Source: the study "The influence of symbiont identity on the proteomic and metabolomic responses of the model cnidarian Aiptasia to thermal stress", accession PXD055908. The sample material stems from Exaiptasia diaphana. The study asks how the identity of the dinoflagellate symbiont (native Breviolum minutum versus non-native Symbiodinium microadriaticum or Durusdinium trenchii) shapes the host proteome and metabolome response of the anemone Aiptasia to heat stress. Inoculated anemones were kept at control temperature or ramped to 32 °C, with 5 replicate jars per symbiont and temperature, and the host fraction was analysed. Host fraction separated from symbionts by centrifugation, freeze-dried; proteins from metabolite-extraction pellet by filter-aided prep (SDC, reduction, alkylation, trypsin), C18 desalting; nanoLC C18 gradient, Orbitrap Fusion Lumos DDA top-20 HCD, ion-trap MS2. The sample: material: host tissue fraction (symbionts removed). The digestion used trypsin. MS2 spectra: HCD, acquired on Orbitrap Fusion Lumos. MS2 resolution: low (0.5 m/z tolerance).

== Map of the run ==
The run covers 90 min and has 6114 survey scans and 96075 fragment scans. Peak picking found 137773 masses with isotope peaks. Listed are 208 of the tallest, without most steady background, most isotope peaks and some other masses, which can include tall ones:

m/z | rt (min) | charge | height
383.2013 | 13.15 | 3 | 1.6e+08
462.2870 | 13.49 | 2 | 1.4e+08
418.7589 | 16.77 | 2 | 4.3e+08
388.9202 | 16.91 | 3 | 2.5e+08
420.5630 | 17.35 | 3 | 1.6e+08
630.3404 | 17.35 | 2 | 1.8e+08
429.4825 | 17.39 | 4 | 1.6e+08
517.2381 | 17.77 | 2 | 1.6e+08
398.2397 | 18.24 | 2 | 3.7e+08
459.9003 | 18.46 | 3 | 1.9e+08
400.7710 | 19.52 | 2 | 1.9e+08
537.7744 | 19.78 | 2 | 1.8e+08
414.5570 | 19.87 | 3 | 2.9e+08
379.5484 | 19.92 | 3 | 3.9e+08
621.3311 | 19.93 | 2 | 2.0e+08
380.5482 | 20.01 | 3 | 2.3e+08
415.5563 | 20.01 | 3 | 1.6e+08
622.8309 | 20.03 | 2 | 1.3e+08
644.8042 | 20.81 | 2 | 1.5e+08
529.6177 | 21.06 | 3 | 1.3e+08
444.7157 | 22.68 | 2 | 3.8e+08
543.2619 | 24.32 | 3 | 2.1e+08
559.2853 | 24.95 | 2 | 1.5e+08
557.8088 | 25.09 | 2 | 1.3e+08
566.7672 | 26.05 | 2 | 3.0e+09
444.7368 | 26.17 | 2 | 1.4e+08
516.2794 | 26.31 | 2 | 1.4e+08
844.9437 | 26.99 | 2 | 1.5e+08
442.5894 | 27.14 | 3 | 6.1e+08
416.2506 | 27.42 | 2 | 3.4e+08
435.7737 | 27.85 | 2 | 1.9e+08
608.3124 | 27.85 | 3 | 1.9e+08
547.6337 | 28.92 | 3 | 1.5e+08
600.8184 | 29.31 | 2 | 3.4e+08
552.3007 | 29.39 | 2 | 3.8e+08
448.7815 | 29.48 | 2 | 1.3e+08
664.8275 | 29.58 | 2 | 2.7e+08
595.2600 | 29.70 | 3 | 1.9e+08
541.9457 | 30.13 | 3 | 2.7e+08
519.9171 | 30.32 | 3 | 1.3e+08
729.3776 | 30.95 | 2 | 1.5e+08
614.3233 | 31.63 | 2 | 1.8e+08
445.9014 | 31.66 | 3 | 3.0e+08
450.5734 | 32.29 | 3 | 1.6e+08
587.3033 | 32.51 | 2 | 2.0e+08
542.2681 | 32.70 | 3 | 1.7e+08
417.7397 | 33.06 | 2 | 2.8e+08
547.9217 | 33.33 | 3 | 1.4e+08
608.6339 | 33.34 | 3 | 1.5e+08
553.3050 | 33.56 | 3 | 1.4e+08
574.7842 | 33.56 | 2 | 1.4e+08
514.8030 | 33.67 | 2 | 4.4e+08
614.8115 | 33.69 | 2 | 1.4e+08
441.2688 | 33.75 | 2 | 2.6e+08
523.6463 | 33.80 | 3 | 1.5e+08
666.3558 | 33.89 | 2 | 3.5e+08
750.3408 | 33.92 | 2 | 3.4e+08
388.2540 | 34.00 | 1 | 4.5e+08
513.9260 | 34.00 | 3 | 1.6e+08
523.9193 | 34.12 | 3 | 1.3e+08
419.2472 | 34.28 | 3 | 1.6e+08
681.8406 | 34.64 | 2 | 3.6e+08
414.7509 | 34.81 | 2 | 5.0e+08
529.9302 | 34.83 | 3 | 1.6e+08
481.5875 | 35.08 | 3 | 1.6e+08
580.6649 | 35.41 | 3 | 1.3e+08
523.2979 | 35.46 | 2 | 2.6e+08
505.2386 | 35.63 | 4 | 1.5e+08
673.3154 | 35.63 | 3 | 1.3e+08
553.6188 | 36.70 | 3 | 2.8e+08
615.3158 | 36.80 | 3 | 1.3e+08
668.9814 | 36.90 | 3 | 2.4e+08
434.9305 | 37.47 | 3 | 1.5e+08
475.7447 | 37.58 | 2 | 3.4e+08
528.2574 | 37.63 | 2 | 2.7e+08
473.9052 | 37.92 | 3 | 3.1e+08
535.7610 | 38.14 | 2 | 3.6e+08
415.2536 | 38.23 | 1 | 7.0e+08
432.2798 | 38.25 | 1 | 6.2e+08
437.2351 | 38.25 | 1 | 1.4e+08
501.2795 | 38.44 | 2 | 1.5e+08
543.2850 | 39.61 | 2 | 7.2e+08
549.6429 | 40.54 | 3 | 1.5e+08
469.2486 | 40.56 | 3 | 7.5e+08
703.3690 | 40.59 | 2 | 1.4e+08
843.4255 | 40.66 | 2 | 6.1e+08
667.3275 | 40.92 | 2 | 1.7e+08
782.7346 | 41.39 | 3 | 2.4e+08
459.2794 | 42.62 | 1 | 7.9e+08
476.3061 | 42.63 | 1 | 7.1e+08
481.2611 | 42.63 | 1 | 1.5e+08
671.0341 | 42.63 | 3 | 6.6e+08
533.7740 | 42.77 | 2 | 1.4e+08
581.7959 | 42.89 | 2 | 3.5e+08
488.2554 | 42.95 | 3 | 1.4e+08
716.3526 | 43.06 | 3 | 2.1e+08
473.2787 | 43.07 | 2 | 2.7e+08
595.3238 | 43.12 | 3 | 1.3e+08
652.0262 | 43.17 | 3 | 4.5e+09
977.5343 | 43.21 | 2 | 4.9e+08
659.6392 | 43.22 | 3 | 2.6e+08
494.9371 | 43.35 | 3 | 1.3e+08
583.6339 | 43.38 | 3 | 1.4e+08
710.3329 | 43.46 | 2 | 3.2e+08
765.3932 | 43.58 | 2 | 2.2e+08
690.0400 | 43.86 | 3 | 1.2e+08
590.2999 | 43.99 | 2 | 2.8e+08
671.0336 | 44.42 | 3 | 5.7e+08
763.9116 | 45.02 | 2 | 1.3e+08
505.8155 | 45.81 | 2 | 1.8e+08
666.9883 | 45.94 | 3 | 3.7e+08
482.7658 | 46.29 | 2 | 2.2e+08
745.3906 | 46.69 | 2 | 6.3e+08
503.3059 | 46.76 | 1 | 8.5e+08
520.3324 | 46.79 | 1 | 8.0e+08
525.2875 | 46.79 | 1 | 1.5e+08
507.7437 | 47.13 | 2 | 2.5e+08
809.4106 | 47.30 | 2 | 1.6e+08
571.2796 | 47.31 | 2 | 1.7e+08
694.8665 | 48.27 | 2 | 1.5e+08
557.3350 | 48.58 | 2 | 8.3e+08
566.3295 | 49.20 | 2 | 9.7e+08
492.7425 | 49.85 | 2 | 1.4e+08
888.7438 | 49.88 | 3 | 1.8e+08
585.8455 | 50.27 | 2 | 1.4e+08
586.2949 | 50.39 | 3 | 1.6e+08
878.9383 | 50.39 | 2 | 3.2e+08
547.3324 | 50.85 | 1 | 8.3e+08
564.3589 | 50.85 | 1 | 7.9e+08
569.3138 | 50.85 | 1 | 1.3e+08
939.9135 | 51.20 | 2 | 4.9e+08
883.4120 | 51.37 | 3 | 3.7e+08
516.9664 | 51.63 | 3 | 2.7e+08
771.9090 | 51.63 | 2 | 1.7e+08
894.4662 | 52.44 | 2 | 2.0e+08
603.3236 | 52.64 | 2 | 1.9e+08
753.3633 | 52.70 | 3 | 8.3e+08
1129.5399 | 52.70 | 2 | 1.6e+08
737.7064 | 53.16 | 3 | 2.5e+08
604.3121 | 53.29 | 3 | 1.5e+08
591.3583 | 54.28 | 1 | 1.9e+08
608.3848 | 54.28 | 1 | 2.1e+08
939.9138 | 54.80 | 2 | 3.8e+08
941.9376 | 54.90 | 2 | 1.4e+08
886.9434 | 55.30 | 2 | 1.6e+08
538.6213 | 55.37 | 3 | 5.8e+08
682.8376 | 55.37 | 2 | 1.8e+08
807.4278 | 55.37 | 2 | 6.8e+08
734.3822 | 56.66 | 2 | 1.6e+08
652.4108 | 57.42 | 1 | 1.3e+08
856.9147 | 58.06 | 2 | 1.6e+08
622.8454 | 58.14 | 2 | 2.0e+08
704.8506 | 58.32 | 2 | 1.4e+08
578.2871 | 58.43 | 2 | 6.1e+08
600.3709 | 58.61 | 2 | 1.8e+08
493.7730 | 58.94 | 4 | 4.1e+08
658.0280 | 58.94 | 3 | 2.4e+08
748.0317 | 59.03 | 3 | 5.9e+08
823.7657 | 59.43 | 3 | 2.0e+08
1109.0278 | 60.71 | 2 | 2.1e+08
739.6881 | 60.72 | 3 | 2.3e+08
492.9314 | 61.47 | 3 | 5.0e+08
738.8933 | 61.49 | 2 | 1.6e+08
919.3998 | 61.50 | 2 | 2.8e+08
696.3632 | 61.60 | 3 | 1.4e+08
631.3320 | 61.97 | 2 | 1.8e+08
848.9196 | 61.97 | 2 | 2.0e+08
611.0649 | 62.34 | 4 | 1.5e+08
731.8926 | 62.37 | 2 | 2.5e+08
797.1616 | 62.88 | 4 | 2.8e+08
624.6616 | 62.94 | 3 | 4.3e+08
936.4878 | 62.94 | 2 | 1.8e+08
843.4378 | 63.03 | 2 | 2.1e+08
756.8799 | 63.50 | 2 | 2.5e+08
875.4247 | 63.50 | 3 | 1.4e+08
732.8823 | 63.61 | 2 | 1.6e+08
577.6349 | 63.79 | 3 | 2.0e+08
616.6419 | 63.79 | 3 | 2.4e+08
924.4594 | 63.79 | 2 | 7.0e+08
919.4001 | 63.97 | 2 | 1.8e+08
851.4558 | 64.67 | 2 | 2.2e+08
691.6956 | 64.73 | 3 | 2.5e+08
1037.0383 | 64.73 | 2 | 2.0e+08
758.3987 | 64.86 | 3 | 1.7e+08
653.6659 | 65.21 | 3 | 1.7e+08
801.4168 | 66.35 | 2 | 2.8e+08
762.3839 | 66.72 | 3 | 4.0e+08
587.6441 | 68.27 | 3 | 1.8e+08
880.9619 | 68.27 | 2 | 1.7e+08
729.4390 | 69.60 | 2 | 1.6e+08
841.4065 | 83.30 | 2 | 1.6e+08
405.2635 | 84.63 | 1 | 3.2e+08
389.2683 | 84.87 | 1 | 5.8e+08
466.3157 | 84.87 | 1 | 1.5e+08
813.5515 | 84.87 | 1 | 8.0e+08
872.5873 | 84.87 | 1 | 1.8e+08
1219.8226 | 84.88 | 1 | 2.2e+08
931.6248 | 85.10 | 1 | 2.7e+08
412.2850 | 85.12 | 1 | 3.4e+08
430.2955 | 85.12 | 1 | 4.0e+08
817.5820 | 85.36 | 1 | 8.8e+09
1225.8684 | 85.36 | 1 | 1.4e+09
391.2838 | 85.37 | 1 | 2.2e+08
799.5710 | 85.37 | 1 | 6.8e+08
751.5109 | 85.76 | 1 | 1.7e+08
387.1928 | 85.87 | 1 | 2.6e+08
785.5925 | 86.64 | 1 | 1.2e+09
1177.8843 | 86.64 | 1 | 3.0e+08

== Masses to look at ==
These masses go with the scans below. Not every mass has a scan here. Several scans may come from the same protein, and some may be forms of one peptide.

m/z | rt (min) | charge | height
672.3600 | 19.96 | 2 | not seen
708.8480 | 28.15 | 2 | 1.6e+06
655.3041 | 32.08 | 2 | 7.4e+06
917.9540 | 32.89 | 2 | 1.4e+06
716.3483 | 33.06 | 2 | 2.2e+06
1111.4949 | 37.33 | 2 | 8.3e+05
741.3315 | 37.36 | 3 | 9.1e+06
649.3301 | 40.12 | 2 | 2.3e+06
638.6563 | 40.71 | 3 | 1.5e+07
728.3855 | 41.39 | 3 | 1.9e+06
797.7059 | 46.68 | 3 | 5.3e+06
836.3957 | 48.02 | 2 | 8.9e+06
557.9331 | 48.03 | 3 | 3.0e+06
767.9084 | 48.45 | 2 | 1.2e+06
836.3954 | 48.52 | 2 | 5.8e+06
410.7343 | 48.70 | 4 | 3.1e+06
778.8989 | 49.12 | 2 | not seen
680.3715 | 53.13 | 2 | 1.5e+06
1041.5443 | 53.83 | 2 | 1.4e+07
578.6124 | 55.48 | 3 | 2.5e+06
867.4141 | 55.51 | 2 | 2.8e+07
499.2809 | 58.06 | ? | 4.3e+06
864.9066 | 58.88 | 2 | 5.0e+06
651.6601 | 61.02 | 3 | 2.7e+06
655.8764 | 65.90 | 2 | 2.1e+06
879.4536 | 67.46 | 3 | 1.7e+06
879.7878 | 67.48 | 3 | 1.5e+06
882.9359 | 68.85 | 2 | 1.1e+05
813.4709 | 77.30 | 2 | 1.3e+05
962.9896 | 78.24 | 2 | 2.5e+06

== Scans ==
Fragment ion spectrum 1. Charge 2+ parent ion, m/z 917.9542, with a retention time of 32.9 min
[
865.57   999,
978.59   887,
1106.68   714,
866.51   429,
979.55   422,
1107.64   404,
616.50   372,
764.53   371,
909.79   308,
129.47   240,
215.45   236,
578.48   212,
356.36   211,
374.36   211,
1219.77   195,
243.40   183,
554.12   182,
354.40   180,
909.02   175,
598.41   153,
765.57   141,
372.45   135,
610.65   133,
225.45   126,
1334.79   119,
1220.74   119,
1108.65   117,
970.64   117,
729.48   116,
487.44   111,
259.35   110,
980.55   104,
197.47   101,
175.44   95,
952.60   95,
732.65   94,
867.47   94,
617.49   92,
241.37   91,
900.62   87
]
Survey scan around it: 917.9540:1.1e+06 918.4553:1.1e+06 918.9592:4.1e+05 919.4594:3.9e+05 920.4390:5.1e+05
Peak identities: {"y1 +R": 175.44, "y6": 578.48, "y8 +GE": 764.53, "y9 +T": 865.57, "y10 +I": 978.59, "y11 +K": 1106.68, "y11++": 554.12, "y12 +I": 1219.77, "y12++": 610.65, "y13 +D": 1334.79, "y14++ +E": 732.65, "b2 +EL": 243.40, "b3 +E": 372.45, "b5 +ED": 616.50, "b6 +I": 729.48, "b8 +KI": 970.64, "b2-H2O": 225.45, "b3-H2O": 354.40, "b5-H2O": 598.41, "b8-H2O": 952.60, "a2": 215.45, "precursor-H2O++": 909.02, "b5 isotope": 617.49, "y8 isotope": 765.57, "y9 isotope": 866.51, "y10 isotope": 979.55, "y11 isotope": 1107.64, "y12 isotope": 1220.74}
What it could be:
* ELEEDIKITGESGTASR (confidence 0.99)
From: F-actin-capping protein subunit alpha (A0A913WUY5)

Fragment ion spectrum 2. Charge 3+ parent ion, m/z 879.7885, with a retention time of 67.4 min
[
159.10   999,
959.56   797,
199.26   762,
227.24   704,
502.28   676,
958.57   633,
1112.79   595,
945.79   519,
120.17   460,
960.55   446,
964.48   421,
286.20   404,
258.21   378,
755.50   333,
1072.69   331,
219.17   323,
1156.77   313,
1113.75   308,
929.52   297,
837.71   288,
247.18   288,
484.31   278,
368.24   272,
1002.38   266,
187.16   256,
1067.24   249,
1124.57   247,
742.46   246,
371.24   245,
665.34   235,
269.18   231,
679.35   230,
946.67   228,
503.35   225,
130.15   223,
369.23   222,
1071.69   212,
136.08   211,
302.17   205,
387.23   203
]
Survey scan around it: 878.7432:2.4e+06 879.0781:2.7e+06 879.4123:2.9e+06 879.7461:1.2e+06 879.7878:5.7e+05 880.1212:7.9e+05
Peak identities: {"y5": 679.35, "y8 +GLD": 964.48, "y20++": 1112.79, "y20+++": 742.46, "b2 +IL": 227.24, "y1-NH3": 130.15, "a2": 199.26, "F immonium": 120.17}
What it could be:
* ILVSPGNVIEFTSTTIGLDKDC(+57.02)EK with an M+1 precursor (confidence 0.60)
From: CUB domain-containing protein (A0A913YVP4), if the peptide is right

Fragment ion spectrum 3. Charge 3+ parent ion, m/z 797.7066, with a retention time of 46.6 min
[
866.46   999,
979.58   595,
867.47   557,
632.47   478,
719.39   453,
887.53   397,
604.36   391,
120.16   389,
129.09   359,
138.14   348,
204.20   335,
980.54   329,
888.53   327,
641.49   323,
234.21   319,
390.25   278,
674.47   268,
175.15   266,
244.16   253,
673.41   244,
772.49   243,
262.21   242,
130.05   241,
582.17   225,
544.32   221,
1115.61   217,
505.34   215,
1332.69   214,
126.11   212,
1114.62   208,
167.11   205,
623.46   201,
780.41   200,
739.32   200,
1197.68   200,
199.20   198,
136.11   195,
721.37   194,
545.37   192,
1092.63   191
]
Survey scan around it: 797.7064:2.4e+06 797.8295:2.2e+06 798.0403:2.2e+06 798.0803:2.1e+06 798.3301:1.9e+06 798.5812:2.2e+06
Peak identities: {"y1 +R": 175.15, "y2 +S": 262.21, "y3 +Q": 390.25, "y4 +D": 505.34, "y5 +V": 604.36, "y6 +D": 719.39, "y7 +F": 866.46, "y8 +I": 979.58, "y9 +L": 1092.63, "b7": 739.32, "b7-H2O": 721.37, "b13-H2O++": 641.49, "y2-H2O or b5++": 244.16, "F immonium": 120.16, "y7 isotope": 867.47, "y8 isotope": 980.54}
What it could be:
* EAQASHDPSSSTTLIFDVDQSR (confidence 0.90)
From: Uncharacterized protein (A0A913XCH2)

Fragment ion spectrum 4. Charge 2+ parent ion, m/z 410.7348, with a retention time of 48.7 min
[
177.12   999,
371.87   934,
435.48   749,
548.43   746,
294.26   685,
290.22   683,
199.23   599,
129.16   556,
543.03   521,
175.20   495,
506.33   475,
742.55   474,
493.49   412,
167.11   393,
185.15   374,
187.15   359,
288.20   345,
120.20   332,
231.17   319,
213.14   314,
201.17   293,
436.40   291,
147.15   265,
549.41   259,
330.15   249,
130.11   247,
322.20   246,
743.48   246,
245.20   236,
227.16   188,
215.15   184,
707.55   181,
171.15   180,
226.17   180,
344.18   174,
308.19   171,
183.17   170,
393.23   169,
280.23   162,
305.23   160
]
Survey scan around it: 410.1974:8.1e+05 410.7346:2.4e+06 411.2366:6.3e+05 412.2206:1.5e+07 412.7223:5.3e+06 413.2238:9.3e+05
Peak identities: no assignments
What it could be: no confident match

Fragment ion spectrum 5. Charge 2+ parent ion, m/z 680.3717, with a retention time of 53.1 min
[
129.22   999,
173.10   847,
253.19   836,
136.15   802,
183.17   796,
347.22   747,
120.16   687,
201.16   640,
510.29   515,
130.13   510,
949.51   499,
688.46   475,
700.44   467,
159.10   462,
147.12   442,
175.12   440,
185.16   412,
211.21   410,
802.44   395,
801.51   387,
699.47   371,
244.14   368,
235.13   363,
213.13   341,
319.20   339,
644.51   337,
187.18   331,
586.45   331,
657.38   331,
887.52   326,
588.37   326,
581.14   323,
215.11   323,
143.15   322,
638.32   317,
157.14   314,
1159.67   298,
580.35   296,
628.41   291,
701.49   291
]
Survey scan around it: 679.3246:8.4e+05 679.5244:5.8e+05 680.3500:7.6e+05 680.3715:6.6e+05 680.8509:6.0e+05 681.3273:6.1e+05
Peak identities: {"y1 +K": 147.12, "y3 +IS": 347.22, "y6 +DII": 688.46, "y7 +I": 801.51, "y10 +DDQ": 1159.67, "y10++": 580.35, "b2 +LS": 201.16, "b2-H2O": 183.17, "a2": 173.10}
What it could be:
* LSDDQIDIIISK (confidence 0.90)
From: RING-type domain-containing protein (A0A913XU55)

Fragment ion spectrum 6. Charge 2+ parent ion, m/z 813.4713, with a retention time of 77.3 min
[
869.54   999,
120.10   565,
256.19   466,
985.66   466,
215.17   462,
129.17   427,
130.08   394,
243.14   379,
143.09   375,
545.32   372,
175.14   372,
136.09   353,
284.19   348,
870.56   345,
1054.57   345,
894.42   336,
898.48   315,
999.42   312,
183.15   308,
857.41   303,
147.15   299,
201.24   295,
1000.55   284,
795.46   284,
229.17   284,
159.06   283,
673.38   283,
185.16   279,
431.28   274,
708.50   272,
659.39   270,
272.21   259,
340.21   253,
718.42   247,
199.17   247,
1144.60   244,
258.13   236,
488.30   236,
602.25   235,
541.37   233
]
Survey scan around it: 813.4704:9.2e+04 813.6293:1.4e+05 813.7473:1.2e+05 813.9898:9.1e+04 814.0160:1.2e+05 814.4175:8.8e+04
Peak identities: {"y1 +K": 147.15, "y4 +ELV": 488.30, "y8": 898.48, "y9 +S": 985.66, "b2 +EL": 243.14, "y1-H2O": 129.17, "y2-NH3": 229.17, "b9-H2O": 894.42, "a2": 215.17}
What it could be:
* ELLDGISPSLLELVK (confidence 0.85)
From: PUM-HD domain-containing protein (A0A913Y664)

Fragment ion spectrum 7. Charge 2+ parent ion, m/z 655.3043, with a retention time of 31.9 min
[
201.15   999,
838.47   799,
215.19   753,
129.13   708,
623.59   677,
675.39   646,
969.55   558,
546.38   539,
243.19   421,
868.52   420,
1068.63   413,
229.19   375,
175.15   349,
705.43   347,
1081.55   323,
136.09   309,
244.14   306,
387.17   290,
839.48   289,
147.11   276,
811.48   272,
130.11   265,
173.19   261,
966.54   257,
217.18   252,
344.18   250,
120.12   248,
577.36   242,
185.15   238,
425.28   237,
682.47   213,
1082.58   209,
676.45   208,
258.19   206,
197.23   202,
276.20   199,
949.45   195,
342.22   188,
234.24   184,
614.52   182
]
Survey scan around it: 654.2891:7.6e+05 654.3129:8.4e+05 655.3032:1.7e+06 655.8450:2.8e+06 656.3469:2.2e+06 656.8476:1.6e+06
Peak identities: {"y1 +R": 175.15, "y2 +T": 276.20, "y5 +GNV": 546.38, "y6 +E": 675.39, "y7 +Y": 838.47, "y8 +Q": 966.54, "y9 +D": 1081.55, "b2 +DL": 229.19, "b3 +D": 344.18, "y2-H2O": 258.19, "y8-NH3": 949.45, "a2": 201.15, "Y immonium": 136.09, "y6 isotope": 676.45, "y7 isotope": 839.48, "y9 isotope": 1082.58}
What it could be:
* DLDQYEGNVTR (confidence 0.99)
From: Uncharacterized protein (A0A913XCH2)

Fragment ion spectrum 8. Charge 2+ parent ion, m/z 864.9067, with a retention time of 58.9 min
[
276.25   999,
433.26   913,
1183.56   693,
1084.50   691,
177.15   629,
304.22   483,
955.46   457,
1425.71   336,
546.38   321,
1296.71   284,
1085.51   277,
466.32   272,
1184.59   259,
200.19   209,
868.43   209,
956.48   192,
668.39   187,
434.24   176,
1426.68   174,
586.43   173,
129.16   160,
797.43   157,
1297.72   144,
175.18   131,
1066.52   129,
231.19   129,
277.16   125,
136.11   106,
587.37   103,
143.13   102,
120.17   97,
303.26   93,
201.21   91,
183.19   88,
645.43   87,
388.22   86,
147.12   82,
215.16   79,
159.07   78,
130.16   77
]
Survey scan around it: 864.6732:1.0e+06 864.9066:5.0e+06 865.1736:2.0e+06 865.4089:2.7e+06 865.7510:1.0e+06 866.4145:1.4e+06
Peak identities: {"y1 +R": 175.18, "y2 +Q": 303.26, "y3 +Y": 466.32, "y5 +SD": 668.39, "y6 +E": 797.43, "y7 +A": 868.43, "y8 +S": 955.46, "y9 +E": 1084.50, "y10 +V": 1183.56, "y11 +I": 1296.71, "y12 +E": 1425.71, "b2 +(+57.02)-FV": 304.22, "b3 +E": 433.26, "b4 +I": 546.38, "b5 +V": 645.43, "y9-H2O": 1066.52, "a1": 177.15, "a2": 276.25, "F immonium": 120.17, "Y immonium": 136.11, "b3 isotope": 434.24, "y8 isotope": 956.48, "y9 isotope": 1085.51, "y10 isotope": 1184.59, "y11 isotope": 1297.72}
What it could be:
* (+57.02)-FVEIVESAESDYQR (confidence 0.65)
From: F-actin-capping protein subunit alpha (A0A913WUY5), if the peptide is right

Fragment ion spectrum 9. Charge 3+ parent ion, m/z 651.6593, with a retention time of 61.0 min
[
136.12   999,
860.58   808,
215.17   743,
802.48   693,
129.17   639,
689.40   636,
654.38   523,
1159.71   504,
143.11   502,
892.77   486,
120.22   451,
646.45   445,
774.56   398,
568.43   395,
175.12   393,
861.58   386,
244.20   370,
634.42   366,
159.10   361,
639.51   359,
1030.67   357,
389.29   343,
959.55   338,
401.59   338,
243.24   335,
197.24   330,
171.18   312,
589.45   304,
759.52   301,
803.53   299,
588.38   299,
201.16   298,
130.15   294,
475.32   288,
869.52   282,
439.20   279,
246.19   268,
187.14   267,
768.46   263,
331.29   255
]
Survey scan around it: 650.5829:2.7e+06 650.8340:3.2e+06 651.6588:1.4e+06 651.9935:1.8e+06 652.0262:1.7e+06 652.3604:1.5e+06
Peak identities: {"y1 +R": 175.12, "y5": 646.45, "y6 +I": 759.52, "y7 +T": 860.58, "y8 +V": 959.55, "y9 +A": 1030.67, "y10 +E": 1159.71, "y13++ +DC(+57.02)I": 774.56, "b2 +EL": 243.24, "b11++": 654.38, "a2": 215.17, "Y immonium": 136.12, "y7 isotope": 861.58}
What it could be:
* ELYDC(+57.02)IEAVTIDDIKR (confidence 0.99)
From: Mitochondrial-processing peptidase subunit alpha (A0A913YXZ6)

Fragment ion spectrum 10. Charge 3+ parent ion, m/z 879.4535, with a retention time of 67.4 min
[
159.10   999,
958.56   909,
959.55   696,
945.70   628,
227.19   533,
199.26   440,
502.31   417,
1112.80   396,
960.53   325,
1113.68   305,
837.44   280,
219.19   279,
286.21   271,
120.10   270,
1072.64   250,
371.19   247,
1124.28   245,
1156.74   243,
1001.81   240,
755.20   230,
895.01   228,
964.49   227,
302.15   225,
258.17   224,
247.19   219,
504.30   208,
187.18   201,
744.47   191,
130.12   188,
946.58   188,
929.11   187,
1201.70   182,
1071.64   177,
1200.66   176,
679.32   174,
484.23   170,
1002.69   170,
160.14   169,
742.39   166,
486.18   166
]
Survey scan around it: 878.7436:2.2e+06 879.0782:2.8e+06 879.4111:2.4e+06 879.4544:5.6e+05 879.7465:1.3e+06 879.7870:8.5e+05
Peak identities: {"y5": 679.32, "y8 +GLD": 964.49, "y16++": 929.11, "y20++": 1112.80, "y20+++": 742.39, "b2 +IL": 227.19, "b16++": 837.44, "y1-NH3": 130.12, "y2-H2O": 258.17, "a2": 199.26, "F immonium": 120.10}
What it could be:
* ILVSPGNVIEFTSTTIGLDKDC(+57.02)EK (confidence 0.60)
From: CUB domain-containing protein (A0A913YVP4), if the peptide is right

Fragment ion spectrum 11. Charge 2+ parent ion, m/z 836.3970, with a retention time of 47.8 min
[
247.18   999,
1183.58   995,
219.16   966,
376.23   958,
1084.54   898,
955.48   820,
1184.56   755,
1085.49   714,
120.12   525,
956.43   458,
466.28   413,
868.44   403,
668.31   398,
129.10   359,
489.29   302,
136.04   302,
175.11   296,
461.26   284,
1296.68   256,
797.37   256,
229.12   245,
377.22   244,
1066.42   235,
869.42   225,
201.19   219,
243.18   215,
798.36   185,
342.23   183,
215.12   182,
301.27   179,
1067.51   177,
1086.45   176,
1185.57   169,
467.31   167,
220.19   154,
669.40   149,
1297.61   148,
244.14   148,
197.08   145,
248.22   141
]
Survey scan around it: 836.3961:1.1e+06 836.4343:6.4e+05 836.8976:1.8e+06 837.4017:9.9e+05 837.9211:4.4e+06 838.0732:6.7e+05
Peak identities: {"y1 +R": 175.11, "y3 +YQ": 466.28, "y5 +SD": 668.31, "y6 +E": 797.37, "y7 +A": 868.44, "y8 +S": 955.48, "y9 +E": 1084.54, "y10 +V": 1183.58, "y11 +I": 1296.68, "b2 +FV": 247.18, "b3 +E": 376.23, "b4 +I": 489.29, "y9-H2O": 1066.42, "b2-H2O": 229.12, "a2": 219.16, "a4": 461.26, "Y immonium": 136.04, "b3 isotope": 377.22, "y3 isotope": 467.31, "y5 isotope": 669.40, "y7 isotope": 869.42, "y8 isotope": 956.43, "y9 isotope": 1085.49, "y10 isotope": 1184.56, "y11 isotope": 1297.61}
What it could be:
* FVEIVESAESDYQR (confidence 0.99)
From: F-actin-capping protein subunit alpha (A0A913WUY5)

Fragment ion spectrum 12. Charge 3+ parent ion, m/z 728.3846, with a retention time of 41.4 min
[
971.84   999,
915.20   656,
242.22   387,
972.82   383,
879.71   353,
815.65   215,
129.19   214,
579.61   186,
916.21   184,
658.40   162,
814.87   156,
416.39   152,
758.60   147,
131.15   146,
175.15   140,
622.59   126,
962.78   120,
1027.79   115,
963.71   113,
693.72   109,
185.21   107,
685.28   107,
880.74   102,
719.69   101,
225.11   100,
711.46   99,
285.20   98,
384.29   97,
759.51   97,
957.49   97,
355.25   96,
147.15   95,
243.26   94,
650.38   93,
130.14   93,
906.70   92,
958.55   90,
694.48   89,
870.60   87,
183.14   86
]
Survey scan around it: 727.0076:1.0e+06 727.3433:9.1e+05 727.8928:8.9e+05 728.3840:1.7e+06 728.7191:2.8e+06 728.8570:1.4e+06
Peak identities: {"y1 +R": 175.15, "y3 +KI": 416.39, "y9++": 579.61, "y11++ +ND": 693.72, "y12++ +E": 758.60, "y13++ +L": 814.87, "y14++ +E": 879.71, "y15++ +A": 915.20, "y16++ +L": 971.84, "b2 +LQ": 242.22, "b3 +L": 355.25, "y14-H2O++": 870.60, "y16-H2O++": 962.78, "b2-NH3": 225.11, "b6-H2O": 650.38}
What it could be:
* LQLAELENDNEIRNDKIR (confidence 0.99)
From: Uncharacterized protein (A0A913XCH2)

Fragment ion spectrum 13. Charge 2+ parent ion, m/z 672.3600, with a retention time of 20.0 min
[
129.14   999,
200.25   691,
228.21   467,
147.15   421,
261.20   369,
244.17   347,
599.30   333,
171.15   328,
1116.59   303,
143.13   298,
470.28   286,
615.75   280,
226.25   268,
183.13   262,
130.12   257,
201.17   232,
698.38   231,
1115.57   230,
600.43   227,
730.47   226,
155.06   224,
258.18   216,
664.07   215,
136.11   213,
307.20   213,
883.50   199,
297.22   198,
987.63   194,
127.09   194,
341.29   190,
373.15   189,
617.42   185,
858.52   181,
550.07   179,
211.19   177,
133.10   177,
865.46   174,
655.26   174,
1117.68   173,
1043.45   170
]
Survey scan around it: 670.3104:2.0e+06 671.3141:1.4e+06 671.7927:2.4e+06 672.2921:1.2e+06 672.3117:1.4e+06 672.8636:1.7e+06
Peak identities: {"y1 +K": 147.15, "y2 +N": 261.20, "y5 +NLE": 617.42, "y6 +I": 730.47, "y7 +K": 858.52, "y8 +E": 987.63, "y9 +E": 1116.59, "b2 +LN": 228.21, "b10++": 599.30, "y1-H2O": 129.14, "y2-NH3": 244.17, "y3-NH3": 373.15, "b2-NH3": 211.19, "a2": 200.25, "y9 isotope": 1117.68}
What it could be:
* LNEEKINLENK (confidence 0.99)
From: Uncharacterized protein (A0A913XCH2)

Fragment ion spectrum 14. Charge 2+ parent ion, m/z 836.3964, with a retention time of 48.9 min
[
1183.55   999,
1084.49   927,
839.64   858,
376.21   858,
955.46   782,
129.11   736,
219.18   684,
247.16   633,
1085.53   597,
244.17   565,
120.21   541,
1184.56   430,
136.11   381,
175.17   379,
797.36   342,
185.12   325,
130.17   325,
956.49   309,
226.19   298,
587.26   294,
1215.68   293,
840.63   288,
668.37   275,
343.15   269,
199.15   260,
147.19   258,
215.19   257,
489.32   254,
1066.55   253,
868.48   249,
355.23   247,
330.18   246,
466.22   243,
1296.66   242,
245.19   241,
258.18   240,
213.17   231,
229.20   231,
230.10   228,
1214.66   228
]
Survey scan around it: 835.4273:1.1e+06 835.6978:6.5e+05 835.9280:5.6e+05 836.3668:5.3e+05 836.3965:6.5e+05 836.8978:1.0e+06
The same precursor as scan 11. Recurring here: that scan's y3, y5, y6, y7, y8, y9, y10 and y11.
Peak identities: {"y1 +R": 175.17, "y3 +YQ": 466.22, "y5 +SD": 668.37, "y6 +E": 797.36, "y7 +A": 868.48, "y8 +S": 955.46, "y9 +E": 1084.49, "y10 +V": 1183.55, "y11 +I": 1296.66, "b2 +FV": 247.16, "b3 +E": 376.21, "b4 +I": 489.32, "y9-H2O": 1066.55, "b2-H2O": 229.20, "a2": 219.18, "Y immonium": 136.11, "y8 isotope": 956.49, "y9 isotope": 1085.53, "y10 isotope": 1184.56}
What it could be:
* FVEIVESAESDYQR (confidence 0.99)
From: F-actin-capping protein subunit alpha (A0A913WUY5)

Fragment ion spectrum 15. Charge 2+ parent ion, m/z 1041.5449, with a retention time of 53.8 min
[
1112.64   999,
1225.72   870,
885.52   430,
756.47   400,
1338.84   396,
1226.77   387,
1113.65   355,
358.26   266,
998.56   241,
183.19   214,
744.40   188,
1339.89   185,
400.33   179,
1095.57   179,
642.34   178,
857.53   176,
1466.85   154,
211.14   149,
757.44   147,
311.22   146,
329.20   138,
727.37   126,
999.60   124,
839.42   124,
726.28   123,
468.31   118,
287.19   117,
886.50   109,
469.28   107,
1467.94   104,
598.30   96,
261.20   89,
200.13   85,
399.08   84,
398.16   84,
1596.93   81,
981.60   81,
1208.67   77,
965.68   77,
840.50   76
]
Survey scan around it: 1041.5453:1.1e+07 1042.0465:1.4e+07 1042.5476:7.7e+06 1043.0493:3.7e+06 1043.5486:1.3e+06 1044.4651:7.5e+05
Peak identities: no assignments
What it could be: none found

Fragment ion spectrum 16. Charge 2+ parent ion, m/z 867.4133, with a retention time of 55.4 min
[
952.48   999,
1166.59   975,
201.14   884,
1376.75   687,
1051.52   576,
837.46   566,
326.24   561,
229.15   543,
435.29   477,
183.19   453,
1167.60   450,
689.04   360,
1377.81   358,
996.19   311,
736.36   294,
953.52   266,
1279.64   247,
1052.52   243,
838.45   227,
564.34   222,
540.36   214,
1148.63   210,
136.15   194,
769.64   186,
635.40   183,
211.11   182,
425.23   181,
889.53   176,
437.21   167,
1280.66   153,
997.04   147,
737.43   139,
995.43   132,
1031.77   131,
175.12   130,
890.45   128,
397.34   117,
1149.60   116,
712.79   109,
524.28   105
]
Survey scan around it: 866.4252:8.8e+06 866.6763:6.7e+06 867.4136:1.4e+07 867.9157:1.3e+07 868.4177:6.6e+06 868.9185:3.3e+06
Peak identities: {"y1 +R": 175.12, "y3 +PY": 435.29, "y4 +E": 564.34, "y5 +A": 635.40, "y6 +T": 736.36, "y7 +T": 837.46, "y8 +D": 952.48, "y9 +V": 1051.52, "y10 +D": 1166.59, "y11 +L": 1279.64, "y12 +P": 1376.75, "y12++": 689.04, "b2 +DL": 229.15, "y10-H2O": 1148.63, "b2-H2O": 211.11, "b4-H2O": 437.21, "a2": 201.14, "a5": 540.36, "Y immonium": 136.15, "y6 isotope": 737.43, "y7 isotope": 838.45, "y8 isotope": 953.52, "y9 isotope": 1052.52, "y10-H2O isotope": 1149.60, "y10 isotope": 1167.60, "y11 isotope": 1280.66, "y12 isotope": 1377.81}
What it could be:
* DLEPLDVDTTAEPYR (confidence 0.99)
From: F-actin-capping protein subunit alpha (A0A913WUY5)

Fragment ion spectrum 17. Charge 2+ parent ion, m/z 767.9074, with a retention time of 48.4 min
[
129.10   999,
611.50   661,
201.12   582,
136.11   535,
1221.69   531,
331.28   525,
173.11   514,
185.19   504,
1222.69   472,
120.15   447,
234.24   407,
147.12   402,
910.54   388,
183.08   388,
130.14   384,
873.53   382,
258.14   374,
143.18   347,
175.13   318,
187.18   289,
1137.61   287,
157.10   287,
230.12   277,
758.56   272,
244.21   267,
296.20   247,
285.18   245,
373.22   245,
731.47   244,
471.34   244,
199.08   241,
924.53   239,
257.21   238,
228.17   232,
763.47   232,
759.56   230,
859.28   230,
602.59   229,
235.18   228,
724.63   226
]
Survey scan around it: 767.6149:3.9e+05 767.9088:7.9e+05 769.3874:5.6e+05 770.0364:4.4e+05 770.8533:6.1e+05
Peak identities: {"y1 +K": 147.12, "y2 +S": 234.24, "y3 +P": 331.28, "y8": 924.53, "y11 +PSL": 1221.69, "b2 +IS": 201.12, "y1-H2O": 129.10, "y11-H2O++": 602.59, "b3-H2O": 296.20, "a2": 173.11, "b6 or y11++": 611.50, "Y immonium": 136.11, "y11 isotope": 1222.69}
What it could be:
* ISIPSLNSTYQPSK (confidence 0.90)
From: Uncharacterized protein (A0A913XRT0)

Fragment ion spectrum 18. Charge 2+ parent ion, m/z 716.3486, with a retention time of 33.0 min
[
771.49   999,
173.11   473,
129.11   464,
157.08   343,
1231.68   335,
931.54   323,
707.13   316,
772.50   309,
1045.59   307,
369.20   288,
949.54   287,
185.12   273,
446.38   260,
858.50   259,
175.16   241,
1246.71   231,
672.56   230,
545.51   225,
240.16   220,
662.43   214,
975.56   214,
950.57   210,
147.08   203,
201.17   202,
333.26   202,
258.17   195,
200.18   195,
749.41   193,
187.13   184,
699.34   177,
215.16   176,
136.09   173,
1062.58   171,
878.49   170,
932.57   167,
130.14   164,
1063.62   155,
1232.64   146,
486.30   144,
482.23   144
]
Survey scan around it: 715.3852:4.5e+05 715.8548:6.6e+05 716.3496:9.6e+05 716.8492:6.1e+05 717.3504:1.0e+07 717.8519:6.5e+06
Peak identities: {"y1 +R": 175.16, "y3 +TG": 333.26, "y4 +L": 446.38, "y5 +V": 545.51, "y7 +PE": 771.49, "y8 +C(+57.02)": 931.54, "y9 +N": 1045.59, "y11 +GE": 1231.68, "b2 +SI": 201.17, "b3 +G": 258.17, "y1-H2O": 157.08, "y2-NH3": 215.16, "b3-H2O": 240.16, "b4-H2O": 369.20, "a2": 173.11, "precursor-H2O++": 707.13, "y7 isotope": 772.50, "y8 isotope": 932.57, "y11 isotope": 1232.64}
What it could be:
* SIGENC(+57.02)PEVLTGR (confidence 0.99)
From: FZ domain-containing protein (A0A913XT19)

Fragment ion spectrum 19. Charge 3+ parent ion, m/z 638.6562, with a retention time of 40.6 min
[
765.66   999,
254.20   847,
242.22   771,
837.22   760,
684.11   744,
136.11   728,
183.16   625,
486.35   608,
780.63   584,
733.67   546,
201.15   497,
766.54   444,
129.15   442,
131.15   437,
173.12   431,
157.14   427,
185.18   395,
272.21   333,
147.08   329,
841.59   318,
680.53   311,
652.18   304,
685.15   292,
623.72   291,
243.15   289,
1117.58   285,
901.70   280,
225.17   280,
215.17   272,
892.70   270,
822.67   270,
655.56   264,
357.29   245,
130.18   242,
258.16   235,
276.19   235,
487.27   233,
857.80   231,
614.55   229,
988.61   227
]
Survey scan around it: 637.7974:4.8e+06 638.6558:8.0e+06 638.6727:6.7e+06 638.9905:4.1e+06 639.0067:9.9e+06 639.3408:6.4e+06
Compared with scan 12, this peptide measures about 269.19 Da lighter. Recurring here: that scan's b2. Moved by the same mass, divided by the ion's charge: that scan's y3 to 147.08 (y1 here), y12++ to 623.72 (y10++ here), y13++ to 680.53 (y11++ here), y15++ to 780.63 (y13++ here), y16++ to 837.22 (y14++ here).
Peak identities: {"y1 +K": 147.08, "y9": 1117.58, "y10++ +E": 623.72, "y11++ +L": 680.53, "y13++ +AE": 780.63, "y14++ +L": 837.22, "b2 +LQ": 242.22, "y1-H2O": 129.15, "b2-NH3": 225.17}
What it could be:
* LQLAELENDNEIRNDK (confidence 0.90)
From: Uncharacterized protein (A0A913XCH2)

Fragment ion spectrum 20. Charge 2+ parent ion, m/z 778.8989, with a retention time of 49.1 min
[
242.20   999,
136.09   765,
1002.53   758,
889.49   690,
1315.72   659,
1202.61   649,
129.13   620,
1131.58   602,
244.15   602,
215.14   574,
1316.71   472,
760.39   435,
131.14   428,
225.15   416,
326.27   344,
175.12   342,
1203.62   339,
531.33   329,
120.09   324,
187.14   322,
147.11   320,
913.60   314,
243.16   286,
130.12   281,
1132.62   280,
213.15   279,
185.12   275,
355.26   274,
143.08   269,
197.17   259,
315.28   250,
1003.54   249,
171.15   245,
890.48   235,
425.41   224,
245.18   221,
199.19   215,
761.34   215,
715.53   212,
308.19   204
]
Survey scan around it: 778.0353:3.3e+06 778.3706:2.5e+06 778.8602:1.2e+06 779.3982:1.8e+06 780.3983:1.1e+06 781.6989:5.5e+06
Against scan 12, the neutral mass is about 626.35 Da lighter. Recurring here: scan 12's b2, b3 and y1.
Peak identities: {"y1 +R": 175.12, "y4 +NEI": 531.33, "y6 +ND": 760.39, "y7 +E": 889.49, "y8 +L": 1002.53, "y9 +E": 1131.58, "y10 +A": 1202.61, "y11 +L": 1315.72, "b2 +LQ": 242.20, "b3 +L": 355.26, "b2-NH3": 225.15, "y6 isotope": 761.34, "y7 isotope": 890.48, "y8 isotope": 1003.54, "y9 isotope": 1132.62, "y10 isotope": 1203.62, "y11 isotope": 1316.71}
What it could be:
* LQLAELENDNEIR (confidence 0.99)
From: Uncharacterized protein (A0A913XCH2)

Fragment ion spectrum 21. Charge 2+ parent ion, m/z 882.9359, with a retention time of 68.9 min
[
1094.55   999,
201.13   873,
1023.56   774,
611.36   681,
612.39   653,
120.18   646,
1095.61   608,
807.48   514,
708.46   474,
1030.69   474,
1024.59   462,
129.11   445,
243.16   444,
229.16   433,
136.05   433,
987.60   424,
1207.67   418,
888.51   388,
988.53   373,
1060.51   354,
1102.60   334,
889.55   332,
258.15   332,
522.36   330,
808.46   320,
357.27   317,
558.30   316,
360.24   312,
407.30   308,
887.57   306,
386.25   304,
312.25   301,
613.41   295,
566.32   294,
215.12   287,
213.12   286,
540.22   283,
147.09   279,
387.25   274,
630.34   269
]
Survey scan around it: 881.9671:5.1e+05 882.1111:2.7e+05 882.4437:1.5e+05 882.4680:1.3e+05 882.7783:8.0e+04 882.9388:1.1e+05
Peak identities: {"y1 +K": 147.09, "y3 +LF": 407.30, "y4 +D": 522.36, "y6 +GE": 708.46, "y7 +V": 807.48, "y9 +SE": 1023.56, "y10 +A": 1094.55, "y11 +L": 1207.67, "b2 +DI": 229.16, "b3 +Q": 357.27, "b5 +NS": 558.30, "y1-H2O": 129.11, "b5-H2O": 540.22, "a2": 201.13, "F immonium": 120.18, "y7 isotope": 808.46, "y9 isotope": 1024.59, "y10 isotope": 1095.61}
What it could be:
* DIQNSLASEVGEDLFK (confidence 0.99)
From: Uncharacterized protein (A0A913XMN8)

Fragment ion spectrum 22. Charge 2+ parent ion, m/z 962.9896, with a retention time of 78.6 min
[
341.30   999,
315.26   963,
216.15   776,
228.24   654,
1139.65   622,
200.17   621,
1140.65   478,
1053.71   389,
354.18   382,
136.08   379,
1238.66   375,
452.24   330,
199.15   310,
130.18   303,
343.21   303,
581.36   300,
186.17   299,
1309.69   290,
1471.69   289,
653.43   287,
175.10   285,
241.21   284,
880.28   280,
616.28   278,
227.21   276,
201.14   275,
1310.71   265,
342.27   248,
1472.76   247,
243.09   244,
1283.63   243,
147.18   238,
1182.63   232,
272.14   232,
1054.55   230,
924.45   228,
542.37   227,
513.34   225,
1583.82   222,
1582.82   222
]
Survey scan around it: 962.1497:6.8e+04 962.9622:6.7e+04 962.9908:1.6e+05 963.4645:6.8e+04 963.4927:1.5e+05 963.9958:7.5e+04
Peak identities: {"y1 +K": 147.18, "y4 +AFS": 452.24, "y5 +E": 581.36, "y8 +TIE": 924.45, "y9 +E": 1053.71, "y10 +E": 1182.63, "y11 +T": 1283.63, "y13 +ST": 1471.69, "b2 +NL": 228.24, "b3 +L": 341.30, "y1-NH3": 130.18, "a2": 200.17, "a5": 513.34, "y9 isotope": 1054.55, "y13 isotope": 1472.76}
What it could be:
* NLLLSTTEETIEEAFSK (confidence 0.99)
From: Uncharacterized protein (A0A913XRT0)

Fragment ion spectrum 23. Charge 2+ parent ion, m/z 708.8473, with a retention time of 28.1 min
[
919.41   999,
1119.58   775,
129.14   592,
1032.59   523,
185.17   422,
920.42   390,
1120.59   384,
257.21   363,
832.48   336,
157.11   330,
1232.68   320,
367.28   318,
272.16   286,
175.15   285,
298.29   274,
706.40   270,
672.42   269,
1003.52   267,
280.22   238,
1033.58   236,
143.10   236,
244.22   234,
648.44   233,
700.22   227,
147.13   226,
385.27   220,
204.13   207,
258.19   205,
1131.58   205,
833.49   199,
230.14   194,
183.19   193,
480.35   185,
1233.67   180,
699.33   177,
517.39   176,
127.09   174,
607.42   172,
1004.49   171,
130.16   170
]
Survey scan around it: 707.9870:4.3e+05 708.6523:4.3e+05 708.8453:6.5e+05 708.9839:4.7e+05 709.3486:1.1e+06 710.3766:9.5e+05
Peak identities: {"y1 +R": 175.15, "y2 +P": 272.16, "y6": 672.42, "y7 +C(+57.02)": 832.48, "y8 +S": 919.41, "y9 +L": 1032.59, "y10 +S": 1119.58, "y11 +L": 1232.68, "b2 +SP": 185.17, "b3 +L": 298.29, "b4 +S": 385.27, "b3-H2O": 280.22, "b4-H2O": 367.28, "b5-H2O": 480.35, "a2": 157.11, "precursor-H2O++": 700.22, "y7 isotope": 833.49, "y8 isotope": 920.42, "y9 isotope": 1033.58, "y10 isotope": 1120.59, "y11 isotope": 1233.67}
What it could be:
* SPLSLSC(+57.02)GQNTPR (confidence 0.99)
From: CUB domain-containing protein (A0A913YVP4)

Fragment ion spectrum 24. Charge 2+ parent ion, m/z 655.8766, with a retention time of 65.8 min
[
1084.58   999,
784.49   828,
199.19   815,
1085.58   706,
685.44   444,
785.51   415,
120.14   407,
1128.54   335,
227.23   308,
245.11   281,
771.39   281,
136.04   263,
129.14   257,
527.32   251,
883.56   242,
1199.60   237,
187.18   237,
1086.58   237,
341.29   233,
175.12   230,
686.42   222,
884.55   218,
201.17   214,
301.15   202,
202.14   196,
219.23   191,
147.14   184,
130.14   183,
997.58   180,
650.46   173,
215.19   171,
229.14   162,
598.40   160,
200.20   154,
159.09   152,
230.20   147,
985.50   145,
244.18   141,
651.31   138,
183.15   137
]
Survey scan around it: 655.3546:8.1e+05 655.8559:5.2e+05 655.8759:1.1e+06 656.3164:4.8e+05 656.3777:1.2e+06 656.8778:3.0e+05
Peak identities: {"y1 +R": 175.12, "y4 +YIF": 598.40, "y5 +S": 685.44, "y6 +V": 784.49, "y7 +V": 883.56, "y8 +N": 997.58, "y9 +S": 1084.58, "b2 +LI": 227.23, "b5 +SNV": 527.32, "a2": 199.19, "F immonium": 120.14, "Y immonium": 136.04, "y5 isotope": 686.42, "y6 isotope": 785.51, "y9 isotope": 1085.58}
What it could be:
* LISNVVSYIFR (confidence 0.99)
From: COMM domain-containing protein 6 (A0A913YMS9)

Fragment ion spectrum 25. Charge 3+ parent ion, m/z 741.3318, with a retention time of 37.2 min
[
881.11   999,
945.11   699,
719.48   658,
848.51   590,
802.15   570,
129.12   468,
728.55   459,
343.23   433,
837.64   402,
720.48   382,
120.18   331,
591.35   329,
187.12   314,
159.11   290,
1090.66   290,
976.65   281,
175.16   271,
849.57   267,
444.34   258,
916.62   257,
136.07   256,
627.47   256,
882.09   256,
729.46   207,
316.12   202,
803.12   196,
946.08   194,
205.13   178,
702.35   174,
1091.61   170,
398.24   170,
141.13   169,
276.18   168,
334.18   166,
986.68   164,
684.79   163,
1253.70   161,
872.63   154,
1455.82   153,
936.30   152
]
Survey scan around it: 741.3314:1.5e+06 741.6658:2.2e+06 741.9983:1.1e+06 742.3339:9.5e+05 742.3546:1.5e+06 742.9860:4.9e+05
Peak identities: {"y1 +R": 175.16, "y3 +PA": 343.23, "y4 +T": 444.34, "y5 +F": 591.35, "y6 +Q": 719.48, "y7 +E": 848.51, "y8 +K": 976.65, "y9 +N": 1090.66, "y10 +Y": 1253.70, "y10++": 627.47, "y11++ +D": 684.79, "y12 +S": 1455.82, "y12++": 728.55, "y13++ +F": 802.15, "y14++ +A": 837.64, "y15++ +S": 881.11, "y16++ +A": 916.62, "y17++ +G": 945.11, "b2 +GE": 187.12, "b3 +M(+15.99)": 334.18, "y6-NH3": 702.35, "b3-H2O": 316.12, "a2": 159.11, "F immonium": 120.18, "Y immonium": 136.07, "y6 isotope": 720.48, "y7 isotope": 849.57, "y9 isotope": 1091.61}
What it could be:
* GEM(+15.99)GASAFSDYNKEQFTPAR (confidence 0.99)
From: F-actin-capping protein subunit alpha (A0A913WUY5)

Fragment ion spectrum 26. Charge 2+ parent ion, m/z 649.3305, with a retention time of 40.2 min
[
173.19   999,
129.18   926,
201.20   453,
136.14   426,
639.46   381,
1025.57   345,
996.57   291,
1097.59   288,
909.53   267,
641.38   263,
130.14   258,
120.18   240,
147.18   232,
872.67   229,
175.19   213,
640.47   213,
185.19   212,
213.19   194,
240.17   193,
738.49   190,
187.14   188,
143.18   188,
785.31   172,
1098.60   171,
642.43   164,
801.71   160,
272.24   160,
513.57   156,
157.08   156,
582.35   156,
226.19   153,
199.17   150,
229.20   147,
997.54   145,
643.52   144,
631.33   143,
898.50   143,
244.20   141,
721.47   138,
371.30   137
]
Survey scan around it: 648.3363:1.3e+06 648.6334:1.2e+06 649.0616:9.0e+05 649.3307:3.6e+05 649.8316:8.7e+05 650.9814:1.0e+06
Peak identities: {"y1 +R": 175.19, "y2 +P": 272.24, "y4 +YF": 582.35, "y5 +G": 639.46, "y6 +V": 738.49, "y8 +GN": 909.53, "y9 +S": 996.57, "y10 +T": 1097.59, "b2 +SL": 201.20, "y1-H2O": 157.08, "y6-NH3": 721.47, "b4-H2O": 371.30, "b7-H2O": 641.38, "a2": 173.19, "F immonium": 120.18, "Y immonium": 136.14, "y9 isotope": 997.54, "y10 isotope": 1098.60}
What it could be:
* SLTSGNVGYFPR (confidence 0.99)
From: Uncharacterized protein (A0A913XMN8)

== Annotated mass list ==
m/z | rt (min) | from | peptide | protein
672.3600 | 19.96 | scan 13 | LNEEKINLENK | Uncharacterized protein (A0A913XCH2)
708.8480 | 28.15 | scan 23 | SPLSLSC(+57.02)GQNTPR | CUB domain-containing protein (A0A913YVP4)
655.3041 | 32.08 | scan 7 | DLDQYEGNVTR | Uncharacterized protein (A0A913XCH2)
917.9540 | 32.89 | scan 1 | ELEEDIKITGESGTASR | F-actin-capping protein subunit alpha (A0A913WUY5)
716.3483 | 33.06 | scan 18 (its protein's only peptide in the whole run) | SIGENC(+57.02)PEVLTGR | FZ domain-containing protein (A0A913XT19) (rests on one peptide)
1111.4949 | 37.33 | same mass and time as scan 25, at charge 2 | GEM(+15.99)GASAFSDYNKEQFTPAR | F-actin-capping protein subunit alpha (A0A913WUY5)
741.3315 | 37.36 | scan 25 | GEM(+15.99)GASAFSDYNKEQFTPAR | F-actin-capping protein subunit alpha (A0A913WUY5)
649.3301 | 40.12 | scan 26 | SLTSGNVGYFPR | Uncharacterized protein (A0A913XMN8)
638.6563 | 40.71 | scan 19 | LQLAELENDNEIRNDK | Uncharacterized protein (A0A913XCH2)
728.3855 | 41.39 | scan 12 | LQLAELENDNEIRNDKIR | Uncharacterized protein (A0A913XCH2)
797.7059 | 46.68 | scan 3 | EAQASHDPSSSTTLIFDVDQSR | Uncharacterized protein (A0A913XCH2)
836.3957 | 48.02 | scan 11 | FVEIVESAESDYQR | F-actin-capping protein subunit alpha (A0A913WUY5)
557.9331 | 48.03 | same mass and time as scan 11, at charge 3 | FVEIVESAESDYQR | F-actin-capping protein subunit alpha (A0A913WUY5)
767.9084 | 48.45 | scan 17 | ISIPSLNSTYQPSK | Uncharacterized protein (A0A913XRT0)
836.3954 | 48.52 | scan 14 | FVEIVESAESDYQR | F-actin-capping protein subunit alpha (A0A913WUY5)
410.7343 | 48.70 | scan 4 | unlabelled | -
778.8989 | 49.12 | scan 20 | LQLAELENDNEIR | Uncharacterized protein (A0A913XCH2)
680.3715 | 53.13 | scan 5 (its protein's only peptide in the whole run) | LSDDQIDIIISK | RING-type domain-containing protein (A0A913XU55) (rests on one peptide)
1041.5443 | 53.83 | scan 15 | unlabelled | -
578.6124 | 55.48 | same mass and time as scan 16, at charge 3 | DLEPLDVDTTAEPYR | F-actin-capping protein subunit alpha (A0A913WUY5)
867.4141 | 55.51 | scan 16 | DLEPLDVDTTAEPYR | F-actin-capping protein subunit alpha (A0A913WUY5)
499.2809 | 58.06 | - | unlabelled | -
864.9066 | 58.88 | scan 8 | (+57.02)-FVEIVESAESDYQR (uncertain) | F-actin-capping protein subunit alpha (A0A913WUY5), if the peptide is right
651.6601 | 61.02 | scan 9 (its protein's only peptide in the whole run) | ELYDC(+57.02)IEAVTIDDIKR | Mitochondrial-processing peptidase subunit alpha (A0A913YXZ6) (rests on one peptide)
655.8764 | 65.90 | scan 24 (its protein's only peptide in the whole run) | LISNVVSYIFR | COMM domain-containing protein 6 (A0A913YMS9) (rests on one peptide)
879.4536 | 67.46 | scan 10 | ILVSPGNVIEFTSTTIGLDKDC(+57.02)EK (uncertain) | CUB domain-containing protein (A0A913YVP4), if the peptide is right
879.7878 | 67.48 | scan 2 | ILVSPGNVIEFTSTTIGLDKDC(+57.02)EK with an M+1 precursor (uncertain) | CUB domain-containing protein (A0A913YVP4), if the peptide is right
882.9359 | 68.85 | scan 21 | DIQNSLASEVGEDLFK | Uncharacterized protein (A0A913XMN8)
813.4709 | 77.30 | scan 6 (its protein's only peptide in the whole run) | ELLDGISPSLLELVK | PUM-HD domain-containing protein (A0A913Y664) (rests on one peptide)
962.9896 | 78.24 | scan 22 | NLLLSTTEETIEEAFSK | Uncharacterized protein (A0A913XRT0)

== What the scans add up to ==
- Scans 1, 11, 14, 16 and 25: 4 peptides of F-actin-capping protein subunit alpha (A0A913WUY5). These scans cover residues 90-109, 149-163 and 256-286 of its 331 residues. Scan 8 may belong here too.
- Scans 3, 7, 12, 13, 19 and 20: 6 peptides of Uncharacterized protein (A0A913XCH2). These scans cover residues 2768-2789, 2799-2816 and 2834-2855 of its 3012 residues.
- Scans 17 and 22: 2 peptides of Uncharacterized protein (A0A913XRT0). These scans cover residues 258-274 and 502-515 of its 637 residues.
- Scans 21 and 26: 2 peptides of Uncharacterized protein (A0A913XMN8). These scans cover residues 406-421 and 738-749 of its 963 residues.